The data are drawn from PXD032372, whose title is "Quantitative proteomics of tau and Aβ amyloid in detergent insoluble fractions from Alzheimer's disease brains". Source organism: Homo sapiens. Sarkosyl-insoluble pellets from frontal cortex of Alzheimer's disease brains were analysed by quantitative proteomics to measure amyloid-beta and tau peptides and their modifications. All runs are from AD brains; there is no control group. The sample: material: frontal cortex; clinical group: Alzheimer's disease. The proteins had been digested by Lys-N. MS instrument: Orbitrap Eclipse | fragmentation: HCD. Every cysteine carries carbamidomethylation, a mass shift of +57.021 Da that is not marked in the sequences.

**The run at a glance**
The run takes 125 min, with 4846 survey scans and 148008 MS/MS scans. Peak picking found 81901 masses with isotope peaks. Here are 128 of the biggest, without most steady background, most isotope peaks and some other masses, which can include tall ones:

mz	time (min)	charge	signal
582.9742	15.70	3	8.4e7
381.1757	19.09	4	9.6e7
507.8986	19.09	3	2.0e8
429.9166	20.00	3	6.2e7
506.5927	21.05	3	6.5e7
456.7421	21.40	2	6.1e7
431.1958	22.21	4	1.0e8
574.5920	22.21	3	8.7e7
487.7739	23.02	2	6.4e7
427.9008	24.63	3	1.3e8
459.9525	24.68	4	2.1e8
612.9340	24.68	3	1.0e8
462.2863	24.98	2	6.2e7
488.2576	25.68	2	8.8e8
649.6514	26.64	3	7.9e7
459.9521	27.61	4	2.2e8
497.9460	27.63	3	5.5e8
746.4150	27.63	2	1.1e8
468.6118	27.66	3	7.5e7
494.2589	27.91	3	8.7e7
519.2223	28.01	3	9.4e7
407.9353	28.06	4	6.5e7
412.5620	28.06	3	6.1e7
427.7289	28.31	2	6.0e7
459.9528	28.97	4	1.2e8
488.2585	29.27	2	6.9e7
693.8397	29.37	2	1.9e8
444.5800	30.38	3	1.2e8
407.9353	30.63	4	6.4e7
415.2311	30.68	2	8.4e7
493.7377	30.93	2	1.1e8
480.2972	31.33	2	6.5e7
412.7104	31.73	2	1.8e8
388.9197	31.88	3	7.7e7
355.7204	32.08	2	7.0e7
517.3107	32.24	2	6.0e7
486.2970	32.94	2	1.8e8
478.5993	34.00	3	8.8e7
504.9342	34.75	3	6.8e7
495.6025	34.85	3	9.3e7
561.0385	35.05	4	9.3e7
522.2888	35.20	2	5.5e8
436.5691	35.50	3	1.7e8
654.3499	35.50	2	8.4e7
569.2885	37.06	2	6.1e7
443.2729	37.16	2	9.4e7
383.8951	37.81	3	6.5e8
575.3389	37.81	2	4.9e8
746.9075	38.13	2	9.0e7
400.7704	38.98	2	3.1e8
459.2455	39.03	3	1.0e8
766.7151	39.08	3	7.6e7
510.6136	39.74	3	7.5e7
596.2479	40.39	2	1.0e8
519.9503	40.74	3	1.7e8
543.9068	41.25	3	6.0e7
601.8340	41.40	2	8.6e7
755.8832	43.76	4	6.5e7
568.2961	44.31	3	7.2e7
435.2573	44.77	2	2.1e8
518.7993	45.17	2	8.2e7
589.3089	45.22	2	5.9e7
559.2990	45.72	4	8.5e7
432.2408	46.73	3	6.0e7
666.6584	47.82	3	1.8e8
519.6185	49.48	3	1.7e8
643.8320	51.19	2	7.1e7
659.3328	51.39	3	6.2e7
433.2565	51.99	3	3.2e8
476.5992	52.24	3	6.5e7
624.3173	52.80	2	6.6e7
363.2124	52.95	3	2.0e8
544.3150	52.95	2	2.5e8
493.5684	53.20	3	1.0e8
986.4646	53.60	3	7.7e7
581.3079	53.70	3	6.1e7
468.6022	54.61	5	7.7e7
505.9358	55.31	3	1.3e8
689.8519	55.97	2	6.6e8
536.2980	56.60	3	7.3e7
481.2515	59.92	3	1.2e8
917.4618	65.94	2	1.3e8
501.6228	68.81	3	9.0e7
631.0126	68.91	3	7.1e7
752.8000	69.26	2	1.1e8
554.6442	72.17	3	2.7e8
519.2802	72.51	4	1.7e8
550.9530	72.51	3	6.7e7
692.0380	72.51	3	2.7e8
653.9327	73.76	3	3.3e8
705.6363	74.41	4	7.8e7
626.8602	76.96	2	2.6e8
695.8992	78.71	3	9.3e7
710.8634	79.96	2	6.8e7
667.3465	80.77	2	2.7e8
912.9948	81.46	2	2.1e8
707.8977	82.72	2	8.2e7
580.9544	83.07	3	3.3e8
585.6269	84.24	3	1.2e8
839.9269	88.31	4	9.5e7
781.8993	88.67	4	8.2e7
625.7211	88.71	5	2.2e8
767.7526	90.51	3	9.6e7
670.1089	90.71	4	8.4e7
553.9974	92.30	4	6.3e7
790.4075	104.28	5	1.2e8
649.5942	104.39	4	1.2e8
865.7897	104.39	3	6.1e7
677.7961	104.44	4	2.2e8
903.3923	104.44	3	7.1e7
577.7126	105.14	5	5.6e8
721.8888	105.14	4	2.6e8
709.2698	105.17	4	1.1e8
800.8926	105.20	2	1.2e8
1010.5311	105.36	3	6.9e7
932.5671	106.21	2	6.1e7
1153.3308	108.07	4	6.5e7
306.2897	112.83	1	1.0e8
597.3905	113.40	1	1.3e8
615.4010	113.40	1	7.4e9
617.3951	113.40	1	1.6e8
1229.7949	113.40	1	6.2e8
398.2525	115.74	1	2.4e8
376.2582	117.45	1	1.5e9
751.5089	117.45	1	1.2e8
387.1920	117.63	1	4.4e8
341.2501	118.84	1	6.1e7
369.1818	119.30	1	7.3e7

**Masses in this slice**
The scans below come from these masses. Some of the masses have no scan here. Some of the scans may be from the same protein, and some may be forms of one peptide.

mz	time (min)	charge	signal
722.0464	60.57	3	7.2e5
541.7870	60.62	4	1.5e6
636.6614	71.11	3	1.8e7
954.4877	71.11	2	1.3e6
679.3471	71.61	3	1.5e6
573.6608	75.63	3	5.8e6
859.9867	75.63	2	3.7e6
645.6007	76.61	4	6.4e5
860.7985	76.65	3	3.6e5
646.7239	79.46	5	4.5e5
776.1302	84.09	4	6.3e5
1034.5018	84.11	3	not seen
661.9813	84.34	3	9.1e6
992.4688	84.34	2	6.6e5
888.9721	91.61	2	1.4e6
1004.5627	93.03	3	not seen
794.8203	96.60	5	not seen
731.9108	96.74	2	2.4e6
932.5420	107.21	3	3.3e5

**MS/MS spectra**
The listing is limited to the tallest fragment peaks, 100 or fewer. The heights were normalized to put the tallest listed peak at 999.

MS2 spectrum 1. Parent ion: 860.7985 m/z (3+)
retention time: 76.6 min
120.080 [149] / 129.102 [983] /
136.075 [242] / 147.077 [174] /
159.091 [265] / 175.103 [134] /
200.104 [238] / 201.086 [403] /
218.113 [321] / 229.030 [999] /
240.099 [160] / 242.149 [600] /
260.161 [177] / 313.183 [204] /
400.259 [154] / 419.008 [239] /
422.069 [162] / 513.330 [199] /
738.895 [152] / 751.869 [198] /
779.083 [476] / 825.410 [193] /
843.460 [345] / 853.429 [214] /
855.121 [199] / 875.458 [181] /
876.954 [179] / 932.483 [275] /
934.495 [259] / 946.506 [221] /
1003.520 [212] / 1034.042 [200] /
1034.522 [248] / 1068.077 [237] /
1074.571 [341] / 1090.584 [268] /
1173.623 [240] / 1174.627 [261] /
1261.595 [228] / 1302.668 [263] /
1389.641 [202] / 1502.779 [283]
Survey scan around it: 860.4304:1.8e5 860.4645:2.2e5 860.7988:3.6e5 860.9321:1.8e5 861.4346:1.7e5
Fragment ions:
136.08 → immonium Y
159.09 → immonium W
242.15 → y2-H2O
260.16 → y2
400.26 → b4
513.33 → b5
876.95 → y15^2+
932.48 → y16-NH3^2+
1003.52 → b19^2+
1034.04 → y18^2+
1090.58 → y19^2+
1173.62 → y21-H2O^2+
1502.78 → y13
Interpretation: KSALLSVQYSSTSSDRPVVKWQL with an M+1 precursor
Confidence: probable, 90%
Source protein: Hepatic and glial cell adhesion molecule (HEPACAM, Q14CZ8)

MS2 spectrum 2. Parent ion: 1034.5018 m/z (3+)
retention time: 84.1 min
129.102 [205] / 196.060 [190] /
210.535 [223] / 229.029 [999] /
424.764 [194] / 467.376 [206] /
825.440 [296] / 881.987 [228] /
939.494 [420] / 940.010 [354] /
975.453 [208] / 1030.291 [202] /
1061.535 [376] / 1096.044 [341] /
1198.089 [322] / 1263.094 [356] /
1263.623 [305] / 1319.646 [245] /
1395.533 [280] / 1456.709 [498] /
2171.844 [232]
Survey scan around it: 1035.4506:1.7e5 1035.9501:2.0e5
Fragment ions:
825.44 → b16^2+
881.99 → b17^2+
939.49 → b18^2+
1263.09 → b24^2+
1319.65 → b25^2+
Interpretation: KPRPTRAEGSDVANAVLDGADCIMLSGETA
Confidence: uncertain, 60%
Not ruled out: something else [uncertain, 40%]
Source protein: Pyruvate kinase PKM (PKM, P14618), if the peptide is right

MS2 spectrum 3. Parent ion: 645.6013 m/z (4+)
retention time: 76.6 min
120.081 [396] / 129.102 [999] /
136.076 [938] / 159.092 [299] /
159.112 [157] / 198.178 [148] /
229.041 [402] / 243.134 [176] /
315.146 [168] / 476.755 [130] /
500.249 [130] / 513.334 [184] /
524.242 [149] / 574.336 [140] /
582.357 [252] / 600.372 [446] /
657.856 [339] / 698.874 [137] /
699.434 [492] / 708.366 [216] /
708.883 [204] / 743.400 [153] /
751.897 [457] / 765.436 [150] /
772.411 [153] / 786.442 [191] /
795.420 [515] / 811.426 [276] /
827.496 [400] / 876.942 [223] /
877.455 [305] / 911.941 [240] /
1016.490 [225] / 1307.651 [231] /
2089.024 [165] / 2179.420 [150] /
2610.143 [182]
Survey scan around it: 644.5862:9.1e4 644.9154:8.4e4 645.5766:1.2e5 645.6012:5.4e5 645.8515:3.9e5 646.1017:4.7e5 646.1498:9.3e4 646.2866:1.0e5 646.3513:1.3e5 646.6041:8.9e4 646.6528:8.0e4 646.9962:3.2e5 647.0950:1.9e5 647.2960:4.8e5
Fragment ions:
136.08 → immonium Y
159.09 → immonium W
243.13 → y2-NH3
315.15 → internal WQ
513.33 → b5
574.34 → y4
582.36 → b6-H2O
600.37 → b6
657.86 → y11^2+
699.43 → b7
743.40 → y13-NH3^2+
751.90 → y13^2+
795.42 → y14^2+
827.50 → b8
876.94 → y15^2+
Interpretation: KSALLSVQYSSTSSDRPVVKWQL
Confidence: probable, 90%
Source protein: Hepatic and glial cell adhesion molecule (HEPACAM, Q14CZ8)

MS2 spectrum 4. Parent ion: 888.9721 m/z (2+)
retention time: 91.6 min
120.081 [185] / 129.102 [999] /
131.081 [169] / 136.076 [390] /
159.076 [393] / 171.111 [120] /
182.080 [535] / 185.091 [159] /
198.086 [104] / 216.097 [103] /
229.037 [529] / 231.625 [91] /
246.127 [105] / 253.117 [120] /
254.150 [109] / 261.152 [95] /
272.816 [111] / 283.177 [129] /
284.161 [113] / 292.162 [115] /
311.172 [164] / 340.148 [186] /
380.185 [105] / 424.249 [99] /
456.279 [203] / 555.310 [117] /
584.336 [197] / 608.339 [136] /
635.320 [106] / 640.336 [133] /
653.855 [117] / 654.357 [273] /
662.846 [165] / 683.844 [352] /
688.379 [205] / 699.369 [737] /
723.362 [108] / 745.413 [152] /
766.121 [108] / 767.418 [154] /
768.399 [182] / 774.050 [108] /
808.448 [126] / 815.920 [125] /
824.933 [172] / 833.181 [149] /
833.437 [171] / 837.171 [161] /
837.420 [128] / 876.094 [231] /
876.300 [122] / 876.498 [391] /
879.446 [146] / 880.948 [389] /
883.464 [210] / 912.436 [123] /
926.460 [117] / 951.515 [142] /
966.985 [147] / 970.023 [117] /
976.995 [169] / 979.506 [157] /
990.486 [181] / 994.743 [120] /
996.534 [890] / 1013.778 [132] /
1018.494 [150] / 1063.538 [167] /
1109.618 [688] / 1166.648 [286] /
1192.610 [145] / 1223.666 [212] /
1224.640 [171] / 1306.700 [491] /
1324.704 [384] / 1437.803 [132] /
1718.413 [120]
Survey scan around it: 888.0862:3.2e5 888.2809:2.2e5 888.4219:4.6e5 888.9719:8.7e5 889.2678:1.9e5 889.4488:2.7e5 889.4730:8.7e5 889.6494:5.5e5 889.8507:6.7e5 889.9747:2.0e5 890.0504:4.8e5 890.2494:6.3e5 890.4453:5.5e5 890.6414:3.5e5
Fragment ions:
131.08 → internal GT-CO
136.08 → immonium Y
159.08 → internal GT
171.11 → internal LG
182.08 → y1
185.09 → internal PS
198.09 → internal GGT-H2O
216.10 → internal GGT
253.12 → y2
340.15 → y3
456.28 → b4
555.31 → b10^2+
584.34 → b5
653.86 → b13-H2O^2+
662.85 → b13^2+
699.37 → b6
883.46 → b8
979.51 → b9-NH3
996.53 → b9
1109.62 → b10
1166.65 → b11
1223.67 → b12
1306.70 → b13-H2O
1324.70 → b13
1437.80 → b14
Interpretation: KDLVQDPSLLGGTISAY
Confidence: secure, 99%
Source protein: Gephyrin (GPHN, Q9NQX3)

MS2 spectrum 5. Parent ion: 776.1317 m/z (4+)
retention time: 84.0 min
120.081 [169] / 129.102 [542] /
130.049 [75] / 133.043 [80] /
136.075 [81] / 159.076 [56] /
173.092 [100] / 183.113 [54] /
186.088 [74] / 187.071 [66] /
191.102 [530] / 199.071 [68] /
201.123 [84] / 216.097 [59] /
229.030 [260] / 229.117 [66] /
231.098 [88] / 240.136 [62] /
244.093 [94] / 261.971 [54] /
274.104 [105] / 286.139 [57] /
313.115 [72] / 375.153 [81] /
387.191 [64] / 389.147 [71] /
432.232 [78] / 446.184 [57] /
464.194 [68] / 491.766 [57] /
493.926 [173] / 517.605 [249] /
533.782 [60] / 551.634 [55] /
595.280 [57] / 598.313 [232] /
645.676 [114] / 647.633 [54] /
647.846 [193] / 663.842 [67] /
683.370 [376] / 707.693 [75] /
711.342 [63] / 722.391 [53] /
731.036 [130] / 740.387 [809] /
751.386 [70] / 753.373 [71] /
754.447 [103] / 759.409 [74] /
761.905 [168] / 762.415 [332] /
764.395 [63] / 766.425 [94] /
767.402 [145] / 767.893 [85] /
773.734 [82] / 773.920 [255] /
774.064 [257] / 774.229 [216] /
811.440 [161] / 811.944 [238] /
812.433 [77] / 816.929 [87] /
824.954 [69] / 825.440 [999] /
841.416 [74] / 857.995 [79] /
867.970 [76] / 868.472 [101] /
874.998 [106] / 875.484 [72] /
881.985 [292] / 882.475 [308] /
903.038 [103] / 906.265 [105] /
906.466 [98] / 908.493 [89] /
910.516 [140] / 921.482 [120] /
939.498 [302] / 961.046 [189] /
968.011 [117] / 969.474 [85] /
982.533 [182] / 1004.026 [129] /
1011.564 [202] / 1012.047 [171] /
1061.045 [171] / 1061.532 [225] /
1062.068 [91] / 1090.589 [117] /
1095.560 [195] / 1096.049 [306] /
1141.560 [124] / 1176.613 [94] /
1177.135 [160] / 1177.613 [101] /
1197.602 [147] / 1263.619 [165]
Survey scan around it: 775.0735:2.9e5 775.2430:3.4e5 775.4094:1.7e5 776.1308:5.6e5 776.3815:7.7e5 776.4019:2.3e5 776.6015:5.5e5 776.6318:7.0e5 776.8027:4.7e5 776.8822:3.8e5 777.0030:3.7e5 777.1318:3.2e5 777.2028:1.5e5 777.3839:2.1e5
Fragment ions:
133.04 → immonium C(cam)
173.09 → y2-H2O
191.10 → y2
244.09 → internal DGA
274.10 → internal EGS
286.14 → internal DVA
375.15 → internal SGET
389.15 → internal DCI
432.23 → b12^3+
446.18 → y5-H2O
464.19 → y5
493.93 → b14^3+
517.61 → b15^3+
598.31 → b11^2+
645.68 → b19^3+
647.85 → b12^2+
683.37 → b13^2+
707.69 → b21^3+
740.39 → b14^2+
767.40 → b15-NH3^2+
816.93 → b16-NH3^2+
825.44 → b16^2+
881.99 → b17^2+
939.50 → b18^2+
968.01 → b19^2+
1061.05 → b21^2+
1177.61 → b11-H2O
1197.60 → b23^2+
Interpretation: KPRPTRAEGSDVANAVLDGADCIMLSGETA
Confidence: probable, 90%
Source protein: Pyruvate kinase PKM (PKM, P14618)

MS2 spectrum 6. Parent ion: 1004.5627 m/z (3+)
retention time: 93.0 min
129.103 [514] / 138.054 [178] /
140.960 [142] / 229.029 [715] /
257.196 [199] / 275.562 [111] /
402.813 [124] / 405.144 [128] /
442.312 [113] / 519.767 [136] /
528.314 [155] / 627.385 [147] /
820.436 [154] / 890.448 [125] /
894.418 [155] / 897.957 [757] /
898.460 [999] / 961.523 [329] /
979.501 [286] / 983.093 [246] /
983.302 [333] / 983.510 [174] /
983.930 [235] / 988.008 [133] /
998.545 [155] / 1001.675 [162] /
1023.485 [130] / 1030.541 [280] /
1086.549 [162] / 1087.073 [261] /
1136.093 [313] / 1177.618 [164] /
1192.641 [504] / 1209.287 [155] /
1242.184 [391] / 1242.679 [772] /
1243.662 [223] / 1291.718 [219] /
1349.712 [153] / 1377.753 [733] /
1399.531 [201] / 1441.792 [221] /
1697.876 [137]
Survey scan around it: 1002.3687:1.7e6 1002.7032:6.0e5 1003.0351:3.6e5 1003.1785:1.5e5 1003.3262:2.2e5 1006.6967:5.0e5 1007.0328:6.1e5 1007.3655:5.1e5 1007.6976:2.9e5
Fragment ions:
129.10 → b2^2+
257.20 → b2
528.31 → b5
627.39 → b6
961.52 → y27^3+
979.50 → y18^2+
998.55 → precursor-NH3^3+
1136.09 → y21^2+
1192.64 → y22^2+
1242.18 → y23^2+
1242.68 → y11-H2O
1243.66 → y11-NH3
1291.72 → y24^2+
1377.75 → y26^2+
1441.79 → y27^2+
1697.88 → y16-NH3
Interpretation: KKGDVVIVLTGWRPGSGFTNTMRVVPVP with an M+1 precursor
Confidence: probable, 90%
Source protein: Pyruvate kinase PKM (PKM, P14618)

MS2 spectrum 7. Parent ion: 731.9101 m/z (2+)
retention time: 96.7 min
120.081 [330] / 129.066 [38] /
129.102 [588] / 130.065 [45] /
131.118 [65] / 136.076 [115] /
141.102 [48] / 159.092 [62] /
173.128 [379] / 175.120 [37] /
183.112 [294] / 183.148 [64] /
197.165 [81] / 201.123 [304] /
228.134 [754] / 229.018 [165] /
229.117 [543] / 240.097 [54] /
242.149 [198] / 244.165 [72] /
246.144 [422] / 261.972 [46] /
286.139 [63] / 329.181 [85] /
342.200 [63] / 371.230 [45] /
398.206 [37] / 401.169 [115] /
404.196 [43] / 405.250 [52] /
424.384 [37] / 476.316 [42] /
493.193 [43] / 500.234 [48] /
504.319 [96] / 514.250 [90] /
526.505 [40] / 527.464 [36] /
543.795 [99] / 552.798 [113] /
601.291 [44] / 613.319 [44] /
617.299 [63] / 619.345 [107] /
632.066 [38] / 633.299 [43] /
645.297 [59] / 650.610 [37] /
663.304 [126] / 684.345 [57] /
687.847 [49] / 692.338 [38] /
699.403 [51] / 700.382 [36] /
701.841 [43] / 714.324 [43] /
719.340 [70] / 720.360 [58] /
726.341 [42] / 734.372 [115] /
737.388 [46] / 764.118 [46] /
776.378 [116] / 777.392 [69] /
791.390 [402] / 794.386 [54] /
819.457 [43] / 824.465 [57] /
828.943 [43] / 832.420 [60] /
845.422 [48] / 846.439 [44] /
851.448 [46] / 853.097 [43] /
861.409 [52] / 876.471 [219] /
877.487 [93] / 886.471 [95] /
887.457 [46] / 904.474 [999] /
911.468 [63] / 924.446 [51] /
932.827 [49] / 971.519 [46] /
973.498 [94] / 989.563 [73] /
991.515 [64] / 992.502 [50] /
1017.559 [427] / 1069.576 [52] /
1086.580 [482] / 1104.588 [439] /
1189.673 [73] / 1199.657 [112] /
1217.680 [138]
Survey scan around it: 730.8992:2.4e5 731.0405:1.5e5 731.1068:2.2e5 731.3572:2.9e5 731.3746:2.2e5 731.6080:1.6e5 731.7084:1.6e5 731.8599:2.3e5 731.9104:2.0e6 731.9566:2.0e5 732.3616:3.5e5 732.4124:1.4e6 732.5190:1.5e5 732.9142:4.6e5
Fragment ions:
136.08 → immonium Y
173.13 → internal IS-CO
183.11 → internal IS-H2O
201.12 → internal IS
228.13 → y2-H2O
229.12 → y2-NH3
242.15 → internal LQ
246.14 → y2
286.14 → internal DGL
329.18 → internal SLQ
342.20 → y3-NH3
371.23 → internal GLIS
401.17 → internal DDGL
405.25 → b3
493.19 → internal YVDD
504.32 → b4
543.80 → b10-H2O^2+
552.80 → b10^2+
619.35 → b5
734.37 → b6
791.39 → b7
886.47 → b8-H2O
887.46 → b8-NH3
904.47 → b8
989.56 → a9
1017.56 → b9
1086.58 → b10-H2O
1104.59 → b10
1189.67 → a11
1199.66 → b11-H2O
1217.68 → b11
Interpretation: KIYVDDGLISLQV
Confidence: secure, 99%
Source protein: Pyruvate kinase PKM (PKM, P14618)

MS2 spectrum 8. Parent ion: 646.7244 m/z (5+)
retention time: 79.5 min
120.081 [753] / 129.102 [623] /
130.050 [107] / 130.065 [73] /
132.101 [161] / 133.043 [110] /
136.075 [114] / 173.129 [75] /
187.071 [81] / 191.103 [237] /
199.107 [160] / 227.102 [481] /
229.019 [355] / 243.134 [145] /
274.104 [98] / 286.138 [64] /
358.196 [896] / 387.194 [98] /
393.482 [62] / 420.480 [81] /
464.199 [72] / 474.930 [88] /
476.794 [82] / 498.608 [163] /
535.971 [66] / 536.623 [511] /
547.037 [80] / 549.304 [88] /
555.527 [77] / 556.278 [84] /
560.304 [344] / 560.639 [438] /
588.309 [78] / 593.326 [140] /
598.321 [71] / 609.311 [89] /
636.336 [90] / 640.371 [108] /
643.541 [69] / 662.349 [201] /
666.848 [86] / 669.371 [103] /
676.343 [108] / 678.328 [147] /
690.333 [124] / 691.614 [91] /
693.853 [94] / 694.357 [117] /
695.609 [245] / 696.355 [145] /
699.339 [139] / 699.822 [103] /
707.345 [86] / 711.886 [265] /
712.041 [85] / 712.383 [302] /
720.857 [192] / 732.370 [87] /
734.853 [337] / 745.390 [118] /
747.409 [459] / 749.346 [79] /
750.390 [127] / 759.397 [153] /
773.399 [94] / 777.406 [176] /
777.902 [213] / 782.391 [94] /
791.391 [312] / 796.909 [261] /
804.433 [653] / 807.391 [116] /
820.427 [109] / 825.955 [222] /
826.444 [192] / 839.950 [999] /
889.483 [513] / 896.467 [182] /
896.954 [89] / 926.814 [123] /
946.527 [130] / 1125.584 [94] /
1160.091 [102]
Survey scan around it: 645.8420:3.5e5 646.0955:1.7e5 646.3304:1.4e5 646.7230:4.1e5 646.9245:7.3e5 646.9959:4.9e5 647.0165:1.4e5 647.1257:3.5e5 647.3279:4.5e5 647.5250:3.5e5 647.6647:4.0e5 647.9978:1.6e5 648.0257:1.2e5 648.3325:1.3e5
Relative to scan 5, this peptide measures about 128.09 Da heavier. Shared peaks include that scan's y2 and y5. Moved by the same mass, divided by the ion's charge: scan 5's b12^2+ to 711.89 (b13^2+ here), b12^3+ to 474.93 (b13^3+ here), b13^2+ to 747.41 (b14^2+ here), b14^2+ to 804.43 (b15^2+ here), b14^3+ to 536.62 (b15^3+ here).
Fragment ions:
129.10 → b2^2+
133.04 → immonium C(cam)
191.10 → y2
274.10 → internal EGS
286.14 → internal DVA
464.20 → y5
474.93 → b13^3+
498.61 → b14^3+
536.62 → b15^3+
560.30 → b16^3+
560.64 → b16^3+ isotope
593.33 → b17^3+
711.89 → b13^2+
712.04 → b21^3+
712.38 → b13^2+ isotope
747.41 → b14^2+
750.39 → b22^3+
804.43 → b15^2+
839.95 → b16^2+
889.48 → b17^2+
Interpretation: KKPRPTRAEGSDVANAVLDGADCIMLSGETA
Confidence: probable, 90%
Source protein: Pyruvate kinase PKM (PKM, P14618)

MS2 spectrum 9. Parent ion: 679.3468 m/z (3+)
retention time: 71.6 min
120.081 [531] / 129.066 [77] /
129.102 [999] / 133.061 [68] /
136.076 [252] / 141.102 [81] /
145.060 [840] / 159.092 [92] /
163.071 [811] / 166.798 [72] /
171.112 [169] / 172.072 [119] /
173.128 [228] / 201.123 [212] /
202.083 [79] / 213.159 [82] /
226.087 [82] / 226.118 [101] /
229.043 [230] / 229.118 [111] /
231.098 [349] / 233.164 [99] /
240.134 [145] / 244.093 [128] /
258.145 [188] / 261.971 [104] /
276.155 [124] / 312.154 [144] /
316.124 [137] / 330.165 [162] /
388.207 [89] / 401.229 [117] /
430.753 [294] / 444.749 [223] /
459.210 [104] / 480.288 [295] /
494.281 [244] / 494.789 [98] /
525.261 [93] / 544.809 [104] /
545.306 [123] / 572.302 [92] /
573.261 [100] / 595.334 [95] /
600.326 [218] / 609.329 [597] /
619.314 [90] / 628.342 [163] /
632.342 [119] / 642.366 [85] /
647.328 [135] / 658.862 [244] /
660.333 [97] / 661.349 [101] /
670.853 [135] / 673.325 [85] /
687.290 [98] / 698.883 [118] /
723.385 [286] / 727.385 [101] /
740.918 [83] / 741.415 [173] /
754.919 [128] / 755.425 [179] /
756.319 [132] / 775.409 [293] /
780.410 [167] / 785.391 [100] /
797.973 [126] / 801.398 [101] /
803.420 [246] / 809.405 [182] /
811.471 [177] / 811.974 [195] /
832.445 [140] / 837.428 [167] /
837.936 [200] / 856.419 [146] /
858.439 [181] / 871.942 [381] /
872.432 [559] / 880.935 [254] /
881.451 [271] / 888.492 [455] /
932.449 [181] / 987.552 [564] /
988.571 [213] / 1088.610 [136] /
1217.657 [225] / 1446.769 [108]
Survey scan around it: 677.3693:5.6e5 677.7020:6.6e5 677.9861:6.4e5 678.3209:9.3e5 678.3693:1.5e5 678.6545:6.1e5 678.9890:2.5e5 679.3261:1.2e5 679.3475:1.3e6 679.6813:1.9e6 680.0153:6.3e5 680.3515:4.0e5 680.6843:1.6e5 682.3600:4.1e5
Fragment ions:
120.08 → b2-H2O^2+
129.07 → internal GA
145.06 → y2-H2O
163.07 → y2
171.11 → internal LG
172.07 → internal NG
173.13 → internal VT-CO
201.12 → internal VT
202.08 → internal GGS
213.16 → internal LV
229.12 → internal EV
231.10 → internal TE
240.13 → b2-NH3
244.09 → internal EN
258.15 → y3-H2O
276.16 → y3
312.15 → internal VTE-H2O
316.12 → internal NGGS
330.17 → internal VTE
388.21 → b7^2+
444.75 → b8^2+
459.21 → internal TEVE
494.28 → b9^2+
544.81 → b10^2+
545.31 → b10^2+ isotope
573.26 → y7-H2O
600.33 → b11-H2O^2+
609.33 → b11^2+
628.34 → b6
658.86 → b12^2+
723.39 → b13^2+
775.41 → b7
780.41 → b14^2+
837.43 → b16^2+
837.94 → b16^2+ isotope
871.94 → b17-H2O^2+
872.43 → b17-NH3^2+
880.94 → b17^2+
888.49 → b8
987.55 → b9
1088.61 → b10
1217.66 → b11
Interpretation: KQKGADFLVTEVENGGSLGS
Confidence: secure, 99%
Source protein: Pyruvate kinase PKM (PKM, P14618)

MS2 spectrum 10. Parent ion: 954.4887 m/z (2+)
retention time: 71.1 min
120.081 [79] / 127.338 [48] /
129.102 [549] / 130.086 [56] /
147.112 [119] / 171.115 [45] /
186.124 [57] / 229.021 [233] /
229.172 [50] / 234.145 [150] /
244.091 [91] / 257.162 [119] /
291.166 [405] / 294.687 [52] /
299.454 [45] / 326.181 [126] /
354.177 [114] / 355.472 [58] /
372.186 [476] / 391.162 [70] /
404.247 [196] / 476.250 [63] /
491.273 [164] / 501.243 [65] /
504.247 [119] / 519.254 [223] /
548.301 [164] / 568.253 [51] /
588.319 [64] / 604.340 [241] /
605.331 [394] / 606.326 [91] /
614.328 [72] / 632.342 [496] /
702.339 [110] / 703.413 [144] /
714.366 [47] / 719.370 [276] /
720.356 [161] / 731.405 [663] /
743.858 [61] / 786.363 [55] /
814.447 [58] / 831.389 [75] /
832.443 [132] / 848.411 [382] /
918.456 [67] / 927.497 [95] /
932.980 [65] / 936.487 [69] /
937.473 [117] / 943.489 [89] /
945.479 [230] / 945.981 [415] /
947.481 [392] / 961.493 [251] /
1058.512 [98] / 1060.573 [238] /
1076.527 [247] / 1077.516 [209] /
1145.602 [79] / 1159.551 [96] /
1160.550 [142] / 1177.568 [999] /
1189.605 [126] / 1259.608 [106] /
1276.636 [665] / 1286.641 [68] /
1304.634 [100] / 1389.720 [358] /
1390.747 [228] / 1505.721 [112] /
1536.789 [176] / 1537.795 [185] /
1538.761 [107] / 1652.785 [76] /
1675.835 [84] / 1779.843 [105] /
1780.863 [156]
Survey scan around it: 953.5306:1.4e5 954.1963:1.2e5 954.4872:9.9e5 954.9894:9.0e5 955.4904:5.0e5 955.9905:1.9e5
Fragment ions:
120.08 → immonium F
129.10 → y1-H2O
130.09 → y1-NH3
147.11 → y1
186.12 → b2
234.15 → y2
244.09 → internal EN
257.16 → b3
291.17 → y3
354.18 → b4-H2O
372.19 → b4
391.16 → internal GADF
404.25 → y4
491.27 → y5
501.24 → b5-H2O
519.25 → b5
548.30 → y6
604.34 → a6
605.33 → y7
614.33 → b6-H2O
632.34 → b6
702.34 → y8-NH3
703.41 → a7
719.37 → y8
731.41 → b7
743.86 → b15-H2O^2+
814.45 → b8-H2O
831.39 → y9-NH3
832.44 → b8
848.41 → y9
943.49 → b9-H2O
945.48 → precursor-H2O^2+
945.98 → precursor-NH3^2+
947.48 → y10
961.49 → b9
1058.51 → y11-H2O
1060.57 → b10
1076.53 → y11
1159.55 → y12-H2O
1160.55 → y12-NH3
1177.57 → y12
1189.61 → b11
1259.61 → y13-NH3
1276.64 → y13
1286.64 → b12-NH3
1389.72 → y14
1536.79 → y15
1537.80 → y15 isotope
1779.84 → y18
Interpretation: KGADFLVTEVENGGSLGSK
Confidence: secure, 99%
Source protein: Pyruvate kinase PKM (PKM, P14618)

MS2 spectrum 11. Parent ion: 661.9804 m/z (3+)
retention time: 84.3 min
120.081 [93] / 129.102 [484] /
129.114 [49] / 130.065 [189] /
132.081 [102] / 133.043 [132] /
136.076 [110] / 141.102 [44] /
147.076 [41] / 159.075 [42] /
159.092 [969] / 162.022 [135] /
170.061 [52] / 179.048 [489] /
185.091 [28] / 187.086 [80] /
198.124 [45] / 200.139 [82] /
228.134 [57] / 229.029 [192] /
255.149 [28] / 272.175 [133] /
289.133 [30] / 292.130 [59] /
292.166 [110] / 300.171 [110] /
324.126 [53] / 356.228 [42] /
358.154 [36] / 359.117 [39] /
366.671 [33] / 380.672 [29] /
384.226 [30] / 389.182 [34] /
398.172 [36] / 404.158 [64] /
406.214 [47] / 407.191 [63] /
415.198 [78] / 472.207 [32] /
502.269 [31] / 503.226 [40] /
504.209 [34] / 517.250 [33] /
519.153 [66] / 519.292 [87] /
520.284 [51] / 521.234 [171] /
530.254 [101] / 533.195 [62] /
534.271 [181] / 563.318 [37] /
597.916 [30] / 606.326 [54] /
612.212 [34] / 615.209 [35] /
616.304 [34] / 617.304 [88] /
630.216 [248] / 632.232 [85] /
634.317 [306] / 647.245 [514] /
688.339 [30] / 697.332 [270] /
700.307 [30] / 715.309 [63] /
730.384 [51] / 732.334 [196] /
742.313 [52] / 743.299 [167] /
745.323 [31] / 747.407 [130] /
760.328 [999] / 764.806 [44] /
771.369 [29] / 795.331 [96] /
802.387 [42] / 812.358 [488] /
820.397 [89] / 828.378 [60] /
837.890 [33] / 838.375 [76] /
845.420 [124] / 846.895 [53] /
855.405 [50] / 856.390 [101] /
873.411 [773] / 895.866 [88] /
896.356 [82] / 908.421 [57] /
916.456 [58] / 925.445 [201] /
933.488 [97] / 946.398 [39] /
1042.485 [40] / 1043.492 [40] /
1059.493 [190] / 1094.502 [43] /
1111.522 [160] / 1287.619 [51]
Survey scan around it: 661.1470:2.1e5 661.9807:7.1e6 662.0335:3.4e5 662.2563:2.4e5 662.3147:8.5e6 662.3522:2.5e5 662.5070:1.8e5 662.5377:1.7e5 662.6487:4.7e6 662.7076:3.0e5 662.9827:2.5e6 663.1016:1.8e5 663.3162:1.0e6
Fragment ions:
133.04 → immonium C(cam)
136.08 → immonium Y
159.09 → immonium W
179.05 → y1
200.14 → internal NI-CO
228.13 → internal NI
272.18 → internal LW-CO
289.13 → b2
292.13 → y2
292.17 → internal YK
300.17 → internal LW
324.13 → b5^2+
356.23 → internal KNI
359.12 → internal DEN
380.67 → b6^2+
398.17 → y6-NH3^2+
404.16 → b3
407.19 → internal DYK
415.20 → internal WLD
519.15 → internal CDEN
519.29 → internal YKNI
521.23 → internal DYKN
530.25 → b8^2+
533.20 → b4
534.27 → y4
630.22 → b5-NH3
647.25 → b5
697.33 → y5
732.33 → a6
742.31 → b6-H2O
743.30 → b6-NH3
760.33 → b6
795.33 → y6-NH3
812.36 → y6
837.89 → b13-H2O^2+
845.42 → a7
846.90 → b13^2+
855.41 → b7-H2O
856.39 → b7-NH3
873.41 → b7
908.42 → y7-NH3
925.45 → y7
1059.49 → b8
1094.50 → y8-NH3
1111.52 → y8
Interpretation: KCDENILWLDYKNIC
Confidence: secure, 99%
Source protein: Pyruvate kinase PKM (PKM, P14618)

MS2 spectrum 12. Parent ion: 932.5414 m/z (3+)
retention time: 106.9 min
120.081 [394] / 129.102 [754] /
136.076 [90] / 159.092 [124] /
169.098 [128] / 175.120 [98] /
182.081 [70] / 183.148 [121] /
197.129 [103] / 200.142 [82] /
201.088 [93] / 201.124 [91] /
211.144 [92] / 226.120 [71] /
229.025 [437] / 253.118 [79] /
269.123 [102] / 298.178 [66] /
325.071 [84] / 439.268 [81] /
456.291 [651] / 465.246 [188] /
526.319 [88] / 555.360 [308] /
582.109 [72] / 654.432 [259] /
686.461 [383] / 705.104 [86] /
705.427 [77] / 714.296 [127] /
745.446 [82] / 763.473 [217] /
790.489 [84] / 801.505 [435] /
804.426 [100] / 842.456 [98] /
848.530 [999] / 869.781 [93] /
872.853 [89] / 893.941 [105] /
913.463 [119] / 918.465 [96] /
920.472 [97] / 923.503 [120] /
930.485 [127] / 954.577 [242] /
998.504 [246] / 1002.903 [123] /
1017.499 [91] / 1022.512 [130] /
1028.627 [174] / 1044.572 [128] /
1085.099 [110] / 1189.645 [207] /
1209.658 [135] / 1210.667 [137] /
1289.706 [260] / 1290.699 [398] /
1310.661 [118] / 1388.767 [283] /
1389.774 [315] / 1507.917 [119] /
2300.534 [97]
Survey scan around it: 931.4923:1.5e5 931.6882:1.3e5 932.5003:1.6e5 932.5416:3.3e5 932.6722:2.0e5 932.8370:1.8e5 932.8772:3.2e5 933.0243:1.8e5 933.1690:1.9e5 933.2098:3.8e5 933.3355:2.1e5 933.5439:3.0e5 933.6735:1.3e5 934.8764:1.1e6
Fragment ions:
120.08 → immonium F
175.12 → y1
269.12 → internal PGN
439.27 → y4-NH3
456.29 → y4
465.25 → internal PGNPV
526.32 → b10^2+
555.36 → y5
654.43 → y6
686.46 → b6
745.45 → b15-NH3^2+
801.51 → y7
954.58 → b9
1028.63 → y9
1210.67 → b23-NH3^2+
1289.71 → y11
1290.70 → y11 isotope
1388.77 → y12
1389.77 → y12 isotope
Interpretation: KIIFALPGNPVSAVVTCNLFVVPALR
Confidence: probable, 90%
Source protein: Gephyrin (GPHN, Q9NQX3)

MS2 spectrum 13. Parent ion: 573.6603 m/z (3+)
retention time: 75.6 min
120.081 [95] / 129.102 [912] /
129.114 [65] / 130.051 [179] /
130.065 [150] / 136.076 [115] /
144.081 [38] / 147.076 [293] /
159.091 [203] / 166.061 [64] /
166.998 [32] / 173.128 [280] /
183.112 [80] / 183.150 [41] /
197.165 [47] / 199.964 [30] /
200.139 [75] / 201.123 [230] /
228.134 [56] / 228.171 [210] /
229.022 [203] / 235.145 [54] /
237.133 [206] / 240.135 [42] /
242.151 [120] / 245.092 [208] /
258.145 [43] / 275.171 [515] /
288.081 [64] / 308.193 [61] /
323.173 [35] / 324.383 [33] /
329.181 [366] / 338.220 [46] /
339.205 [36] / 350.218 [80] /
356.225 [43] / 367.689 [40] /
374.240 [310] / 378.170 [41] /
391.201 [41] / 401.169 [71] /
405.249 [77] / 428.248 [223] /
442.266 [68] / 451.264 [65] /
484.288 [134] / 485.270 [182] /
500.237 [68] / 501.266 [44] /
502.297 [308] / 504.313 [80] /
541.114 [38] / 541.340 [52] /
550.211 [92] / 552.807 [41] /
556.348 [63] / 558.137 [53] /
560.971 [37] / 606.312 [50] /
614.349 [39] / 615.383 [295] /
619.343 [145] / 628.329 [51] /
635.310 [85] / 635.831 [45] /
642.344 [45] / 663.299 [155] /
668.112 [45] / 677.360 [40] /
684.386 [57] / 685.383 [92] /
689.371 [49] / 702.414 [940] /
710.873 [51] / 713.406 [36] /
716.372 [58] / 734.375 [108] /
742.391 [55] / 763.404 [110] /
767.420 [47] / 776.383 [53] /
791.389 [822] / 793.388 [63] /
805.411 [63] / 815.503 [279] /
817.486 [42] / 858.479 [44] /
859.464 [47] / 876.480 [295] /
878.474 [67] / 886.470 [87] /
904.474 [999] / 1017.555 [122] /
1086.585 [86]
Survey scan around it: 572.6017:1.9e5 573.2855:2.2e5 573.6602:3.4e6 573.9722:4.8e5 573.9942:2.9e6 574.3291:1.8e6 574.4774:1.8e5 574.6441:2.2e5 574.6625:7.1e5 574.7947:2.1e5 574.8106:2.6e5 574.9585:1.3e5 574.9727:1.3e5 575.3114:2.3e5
Compared with scan 7, this peptide measures about 256.15 Da heavier. Shared peaks include that scan's b3, b4, b5, b6, b7, b8, b9 and b10^2+. Shifted by that mass: scan 7's y2 to 502.30 (y4 here).
Fragment ions:
130.05 → y1-NH3
136.08 → immonium Y
147.08 → y1
173.13 → internal IS-CO
183.11 → internal IS-H2O
200.14 → internal QV-CO
201.12 → internal IS
228.13 → internal QV
228.17 → internal VK
242.15 → internal LQ
258.15 → y2-NH3
275.17 → y2
288.08 → internal DDG
308.19 → y5^2+
329.18 → internal SLQ
367.69 → b6^2+
374.24 → y3
401.17 → internal DDGL
405.25 → b3
428.25 → internal SLQV
442.27 → internal ISLQ
484.29 → y4-H2O
485.27 → y4-NH3
502.30 → y4
504.31 → b4
552.81 → b10^2+
615.38 → y5
619.34 → b5
685.38 → y6-NH3
702.41 → y6
734.38 → b6
791.39 → b7
815.50 → y7
876.48 → a8
886.47 → b8-H2O
904.47 → b8
1017.56 → b9
1086.59 → b10-H2O
Interpretation: KIYVDDGLISLQVKQ
Confidence: secure, 99%
Source protein: Pyruvate kinase PKM (PKM, P14618)

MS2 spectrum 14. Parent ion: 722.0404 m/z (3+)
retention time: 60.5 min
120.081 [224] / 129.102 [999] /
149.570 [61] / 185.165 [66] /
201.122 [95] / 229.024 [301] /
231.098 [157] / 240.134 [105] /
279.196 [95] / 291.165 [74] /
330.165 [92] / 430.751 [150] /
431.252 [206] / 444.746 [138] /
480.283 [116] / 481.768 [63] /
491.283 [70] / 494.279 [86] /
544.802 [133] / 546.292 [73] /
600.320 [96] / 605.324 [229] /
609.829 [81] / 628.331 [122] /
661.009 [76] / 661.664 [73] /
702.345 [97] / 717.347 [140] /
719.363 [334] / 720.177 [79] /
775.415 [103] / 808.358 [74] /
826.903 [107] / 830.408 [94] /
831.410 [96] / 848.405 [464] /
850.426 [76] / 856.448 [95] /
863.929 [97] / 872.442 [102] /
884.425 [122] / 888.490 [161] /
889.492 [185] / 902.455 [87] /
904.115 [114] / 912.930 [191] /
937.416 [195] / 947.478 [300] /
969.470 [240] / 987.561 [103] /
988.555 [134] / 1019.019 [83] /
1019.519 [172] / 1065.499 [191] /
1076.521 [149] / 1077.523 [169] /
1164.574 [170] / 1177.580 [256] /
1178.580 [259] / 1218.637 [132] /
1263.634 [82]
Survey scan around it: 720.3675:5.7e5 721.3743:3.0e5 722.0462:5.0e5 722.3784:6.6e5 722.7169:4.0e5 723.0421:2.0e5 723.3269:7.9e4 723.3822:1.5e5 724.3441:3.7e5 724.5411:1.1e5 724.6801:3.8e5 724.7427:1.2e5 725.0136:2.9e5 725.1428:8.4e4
Relative to scan 9, this peptide measures about 128.08 Da heavier. Recurring here: scan 9's b6, b7, b8, b8^2+, b9, b9^2+ and b10^2+.
Fragment ions:
120.08 → b2-H2O^2+
129.10 → y1-H2O
240.13 → b2-NH3
291.17 → y3
330.17 → internal VTE
444.75 → b8^2+
491.28 → y5
494.28 → b9^2+
544.80 → b10^2+
600.32 → b11-H2O^2+
605.32 → y7
628.33 → b6
702.35 → y8-NH3
719.36 → y8
775.42 → b7
830.41 → y9-H2O
831.41 → y9-H2O isotope
848.41 → y9
872.44 → b17-NH3^2+
888.49 → b8
947.48 → y10
987.56 → b9
1076.52 → y11
1077.52 → y11 isotope
1177.58 → y12
1178.58 → y12 isotope
Interpretation: KQKGADFLVTEVENGGSLGSK
Confidence: probable, 90%
Source protein: Pyruvate kinase PKM (PKM, P14618)

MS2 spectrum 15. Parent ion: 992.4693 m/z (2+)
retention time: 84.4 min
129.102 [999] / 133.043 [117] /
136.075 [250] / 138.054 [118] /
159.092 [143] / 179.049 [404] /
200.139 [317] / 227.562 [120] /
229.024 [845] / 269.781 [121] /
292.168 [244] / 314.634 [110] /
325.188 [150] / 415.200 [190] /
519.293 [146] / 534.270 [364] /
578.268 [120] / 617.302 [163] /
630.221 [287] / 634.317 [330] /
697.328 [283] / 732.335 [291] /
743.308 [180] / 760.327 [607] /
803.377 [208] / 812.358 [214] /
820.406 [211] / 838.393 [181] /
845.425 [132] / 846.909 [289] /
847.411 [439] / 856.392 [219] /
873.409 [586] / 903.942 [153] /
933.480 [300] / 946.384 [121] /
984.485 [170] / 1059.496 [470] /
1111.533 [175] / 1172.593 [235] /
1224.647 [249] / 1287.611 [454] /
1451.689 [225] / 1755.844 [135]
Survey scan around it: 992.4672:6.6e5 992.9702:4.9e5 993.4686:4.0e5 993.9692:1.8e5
Same neutral mass as scan 11, in a different charge state and at about the same time. Shared peaks include that scan's b7, b8, b13^2+, y1, y4, y5, y6 and y8.
Fragment ions:
133.04 → immonium C(cam)
136.08 → immonium Y
159.09 → immonium W
179.05 → y1
292.17 → internal YK
415.20 → internal WLD
519.29 → internal YKNI
534.27 → y4
578.27 → b9-NH3^2+
630.22 → b5-NH3
697.33 → y5
732.34 → a6
743.31 → b6-NH3
760.33 → b6
812.36 → y6
838.39 → b13-NH3^2+
845.43 → a7
846.91 → b13^2+
847.41 → b13^2+ isotope
856.39 → b7-NH3
873.41 → b7
1059.50 → b8
1111.53 → y8
1172.59 → b9
1287.61 → b10
Interpretation: KCDENILWLDYKNIC
Confidence: secure, 99%
Source protein: Pyruvate kinase PKM (PKM, P14618)

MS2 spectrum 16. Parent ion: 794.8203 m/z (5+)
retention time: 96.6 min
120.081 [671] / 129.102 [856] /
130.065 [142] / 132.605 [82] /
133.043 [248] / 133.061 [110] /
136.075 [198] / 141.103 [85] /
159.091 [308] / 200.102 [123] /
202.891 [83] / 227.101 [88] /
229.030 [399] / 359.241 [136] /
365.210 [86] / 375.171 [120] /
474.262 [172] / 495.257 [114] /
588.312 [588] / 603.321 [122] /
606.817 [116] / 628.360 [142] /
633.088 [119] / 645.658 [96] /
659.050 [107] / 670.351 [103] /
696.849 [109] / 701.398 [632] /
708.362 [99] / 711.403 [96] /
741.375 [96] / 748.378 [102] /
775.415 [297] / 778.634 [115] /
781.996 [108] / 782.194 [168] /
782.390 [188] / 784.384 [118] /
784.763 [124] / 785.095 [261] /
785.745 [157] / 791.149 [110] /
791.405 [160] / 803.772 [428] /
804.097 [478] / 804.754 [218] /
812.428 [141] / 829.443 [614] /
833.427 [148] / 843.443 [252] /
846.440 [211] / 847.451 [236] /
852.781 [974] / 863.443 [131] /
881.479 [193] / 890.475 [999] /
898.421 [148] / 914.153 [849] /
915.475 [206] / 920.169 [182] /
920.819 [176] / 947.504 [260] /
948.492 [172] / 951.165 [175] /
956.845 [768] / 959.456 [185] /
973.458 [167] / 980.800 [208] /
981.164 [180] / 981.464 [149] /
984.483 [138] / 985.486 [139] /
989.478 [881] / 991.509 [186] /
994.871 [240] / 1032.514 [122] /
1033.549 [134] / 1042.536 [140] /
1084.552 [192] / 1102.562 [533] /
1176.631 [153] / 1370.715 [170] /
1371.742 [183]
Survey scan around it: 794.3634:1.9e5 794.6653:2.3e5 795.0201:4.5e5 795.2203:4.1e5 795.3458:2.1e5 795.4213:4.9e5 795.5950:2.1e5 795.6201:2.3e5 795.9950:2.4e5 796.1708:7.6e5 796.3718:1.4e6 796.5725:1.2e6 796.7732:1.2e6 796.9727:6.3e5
Fragment ions:
120.08 → immonium F
133.04 → immonium C(cam)
200.10 → internal AQ
359.24 → y3
375.17 → b3
474.26 → y4
588.31 → y5
606.82 → y10-H2O^2+
701.40 → y6
784.76 → b21^3+
785.10 → b21^3+ isotope
791.41 → precursor-NH3^5+
803.77 → b22^3+
812.43 → y7-NH3
829.44 → y7
852.78 → b23^3+
890.48 → b24^3+
914.15 → b25^3+
956.85 → b26^3+
989.48 → y8
1084.55 → y9-H2O
1102.56 → y9
1176.63 → b21^2+
1370.72 → b25^2+
Interpretation: KMDVKSALSIVRQNREIGPNDGFLAQLCQLNDRLA
Confidence: probable, 90%
Source protein: Dual specificity protein phosphatase 3 (DUSP3, P51452)

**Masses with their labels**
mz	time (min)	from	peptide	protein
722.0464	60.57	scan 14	KQKGADFLVTEVENGGSLGSK	PKM
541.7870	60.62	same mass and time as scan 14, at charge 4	KQKGADFLVTEVENGGSLGSK	PKM
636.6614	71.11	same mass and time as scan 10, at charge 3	KGADFLVTEVENGGSLGSK	PKM
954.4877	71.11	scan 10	KGADFLVTEVENGGSLGSK	PKM
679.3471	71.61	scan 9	KQKGADFLVTEVENGGSLGS	PKM
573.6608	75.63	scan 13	KIYVDDGLISLQVKQ	PKM
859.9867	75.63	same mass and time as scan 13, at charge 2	KIYVDDGLISLQVKQ	PKM
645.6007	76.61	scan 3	KSALLSVQYSSTSSDRPVVKWQL	HEPACAM
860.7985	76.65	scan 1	KSALLSVQYSSTSSDRPVVKWQL with an M+1 precursor	HEPACAM
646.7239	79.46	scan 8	KKPRPTRAEGSDVANAVLDGADCIMLSGETA	PKM
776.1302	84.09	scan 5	KPRPTRAEGSDVANAVLDGADCIMLSGETA	PKM
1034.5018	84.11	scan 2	KPRPTRAEGSDVANAVLDGADCIMLSGETA (uncertain)	PKM, if the peptide is right
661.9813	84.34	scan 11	KCDENILWLDYKNIC	PKM
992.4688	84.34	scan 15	KCDENILWLDYKNIC	PKM
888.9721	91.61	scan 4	KDLVQDPSLLGGTISAY	GPHN
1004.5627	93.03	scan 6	KKGDVVIVLTGWRPGSGFTNTMRVVPVP with an M+1 precursor	PKM
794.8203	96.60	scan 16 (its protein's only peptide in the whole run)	KMDVKSALSIVRQNREIGPNDGFLAQLCQLNDRLA	DUSP3 (rests on one peptide)
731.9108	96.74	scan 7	KIYVDDGLISLQV	PKM
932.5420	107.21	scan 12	KIIFALPGNPVSAVVTCNLFVVPALR	GPHN

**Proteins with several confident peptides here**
- Scans 4 and 12: 2 peptides of Gephyrin (GPHN, Q9NQX3). These scans cover residues 40-56 and 619-644 of its 736 residues.
- Scans 5, 6, 7, 8, 9, 10, 11, 13, 14 and 15: 9 peptides of Pyruvate kinase PKM (PKM, P14618). These scans cover residues 151-165, 173-206, 336-366 and 504-531 of its 531 residues. Scan 2 may belong here too.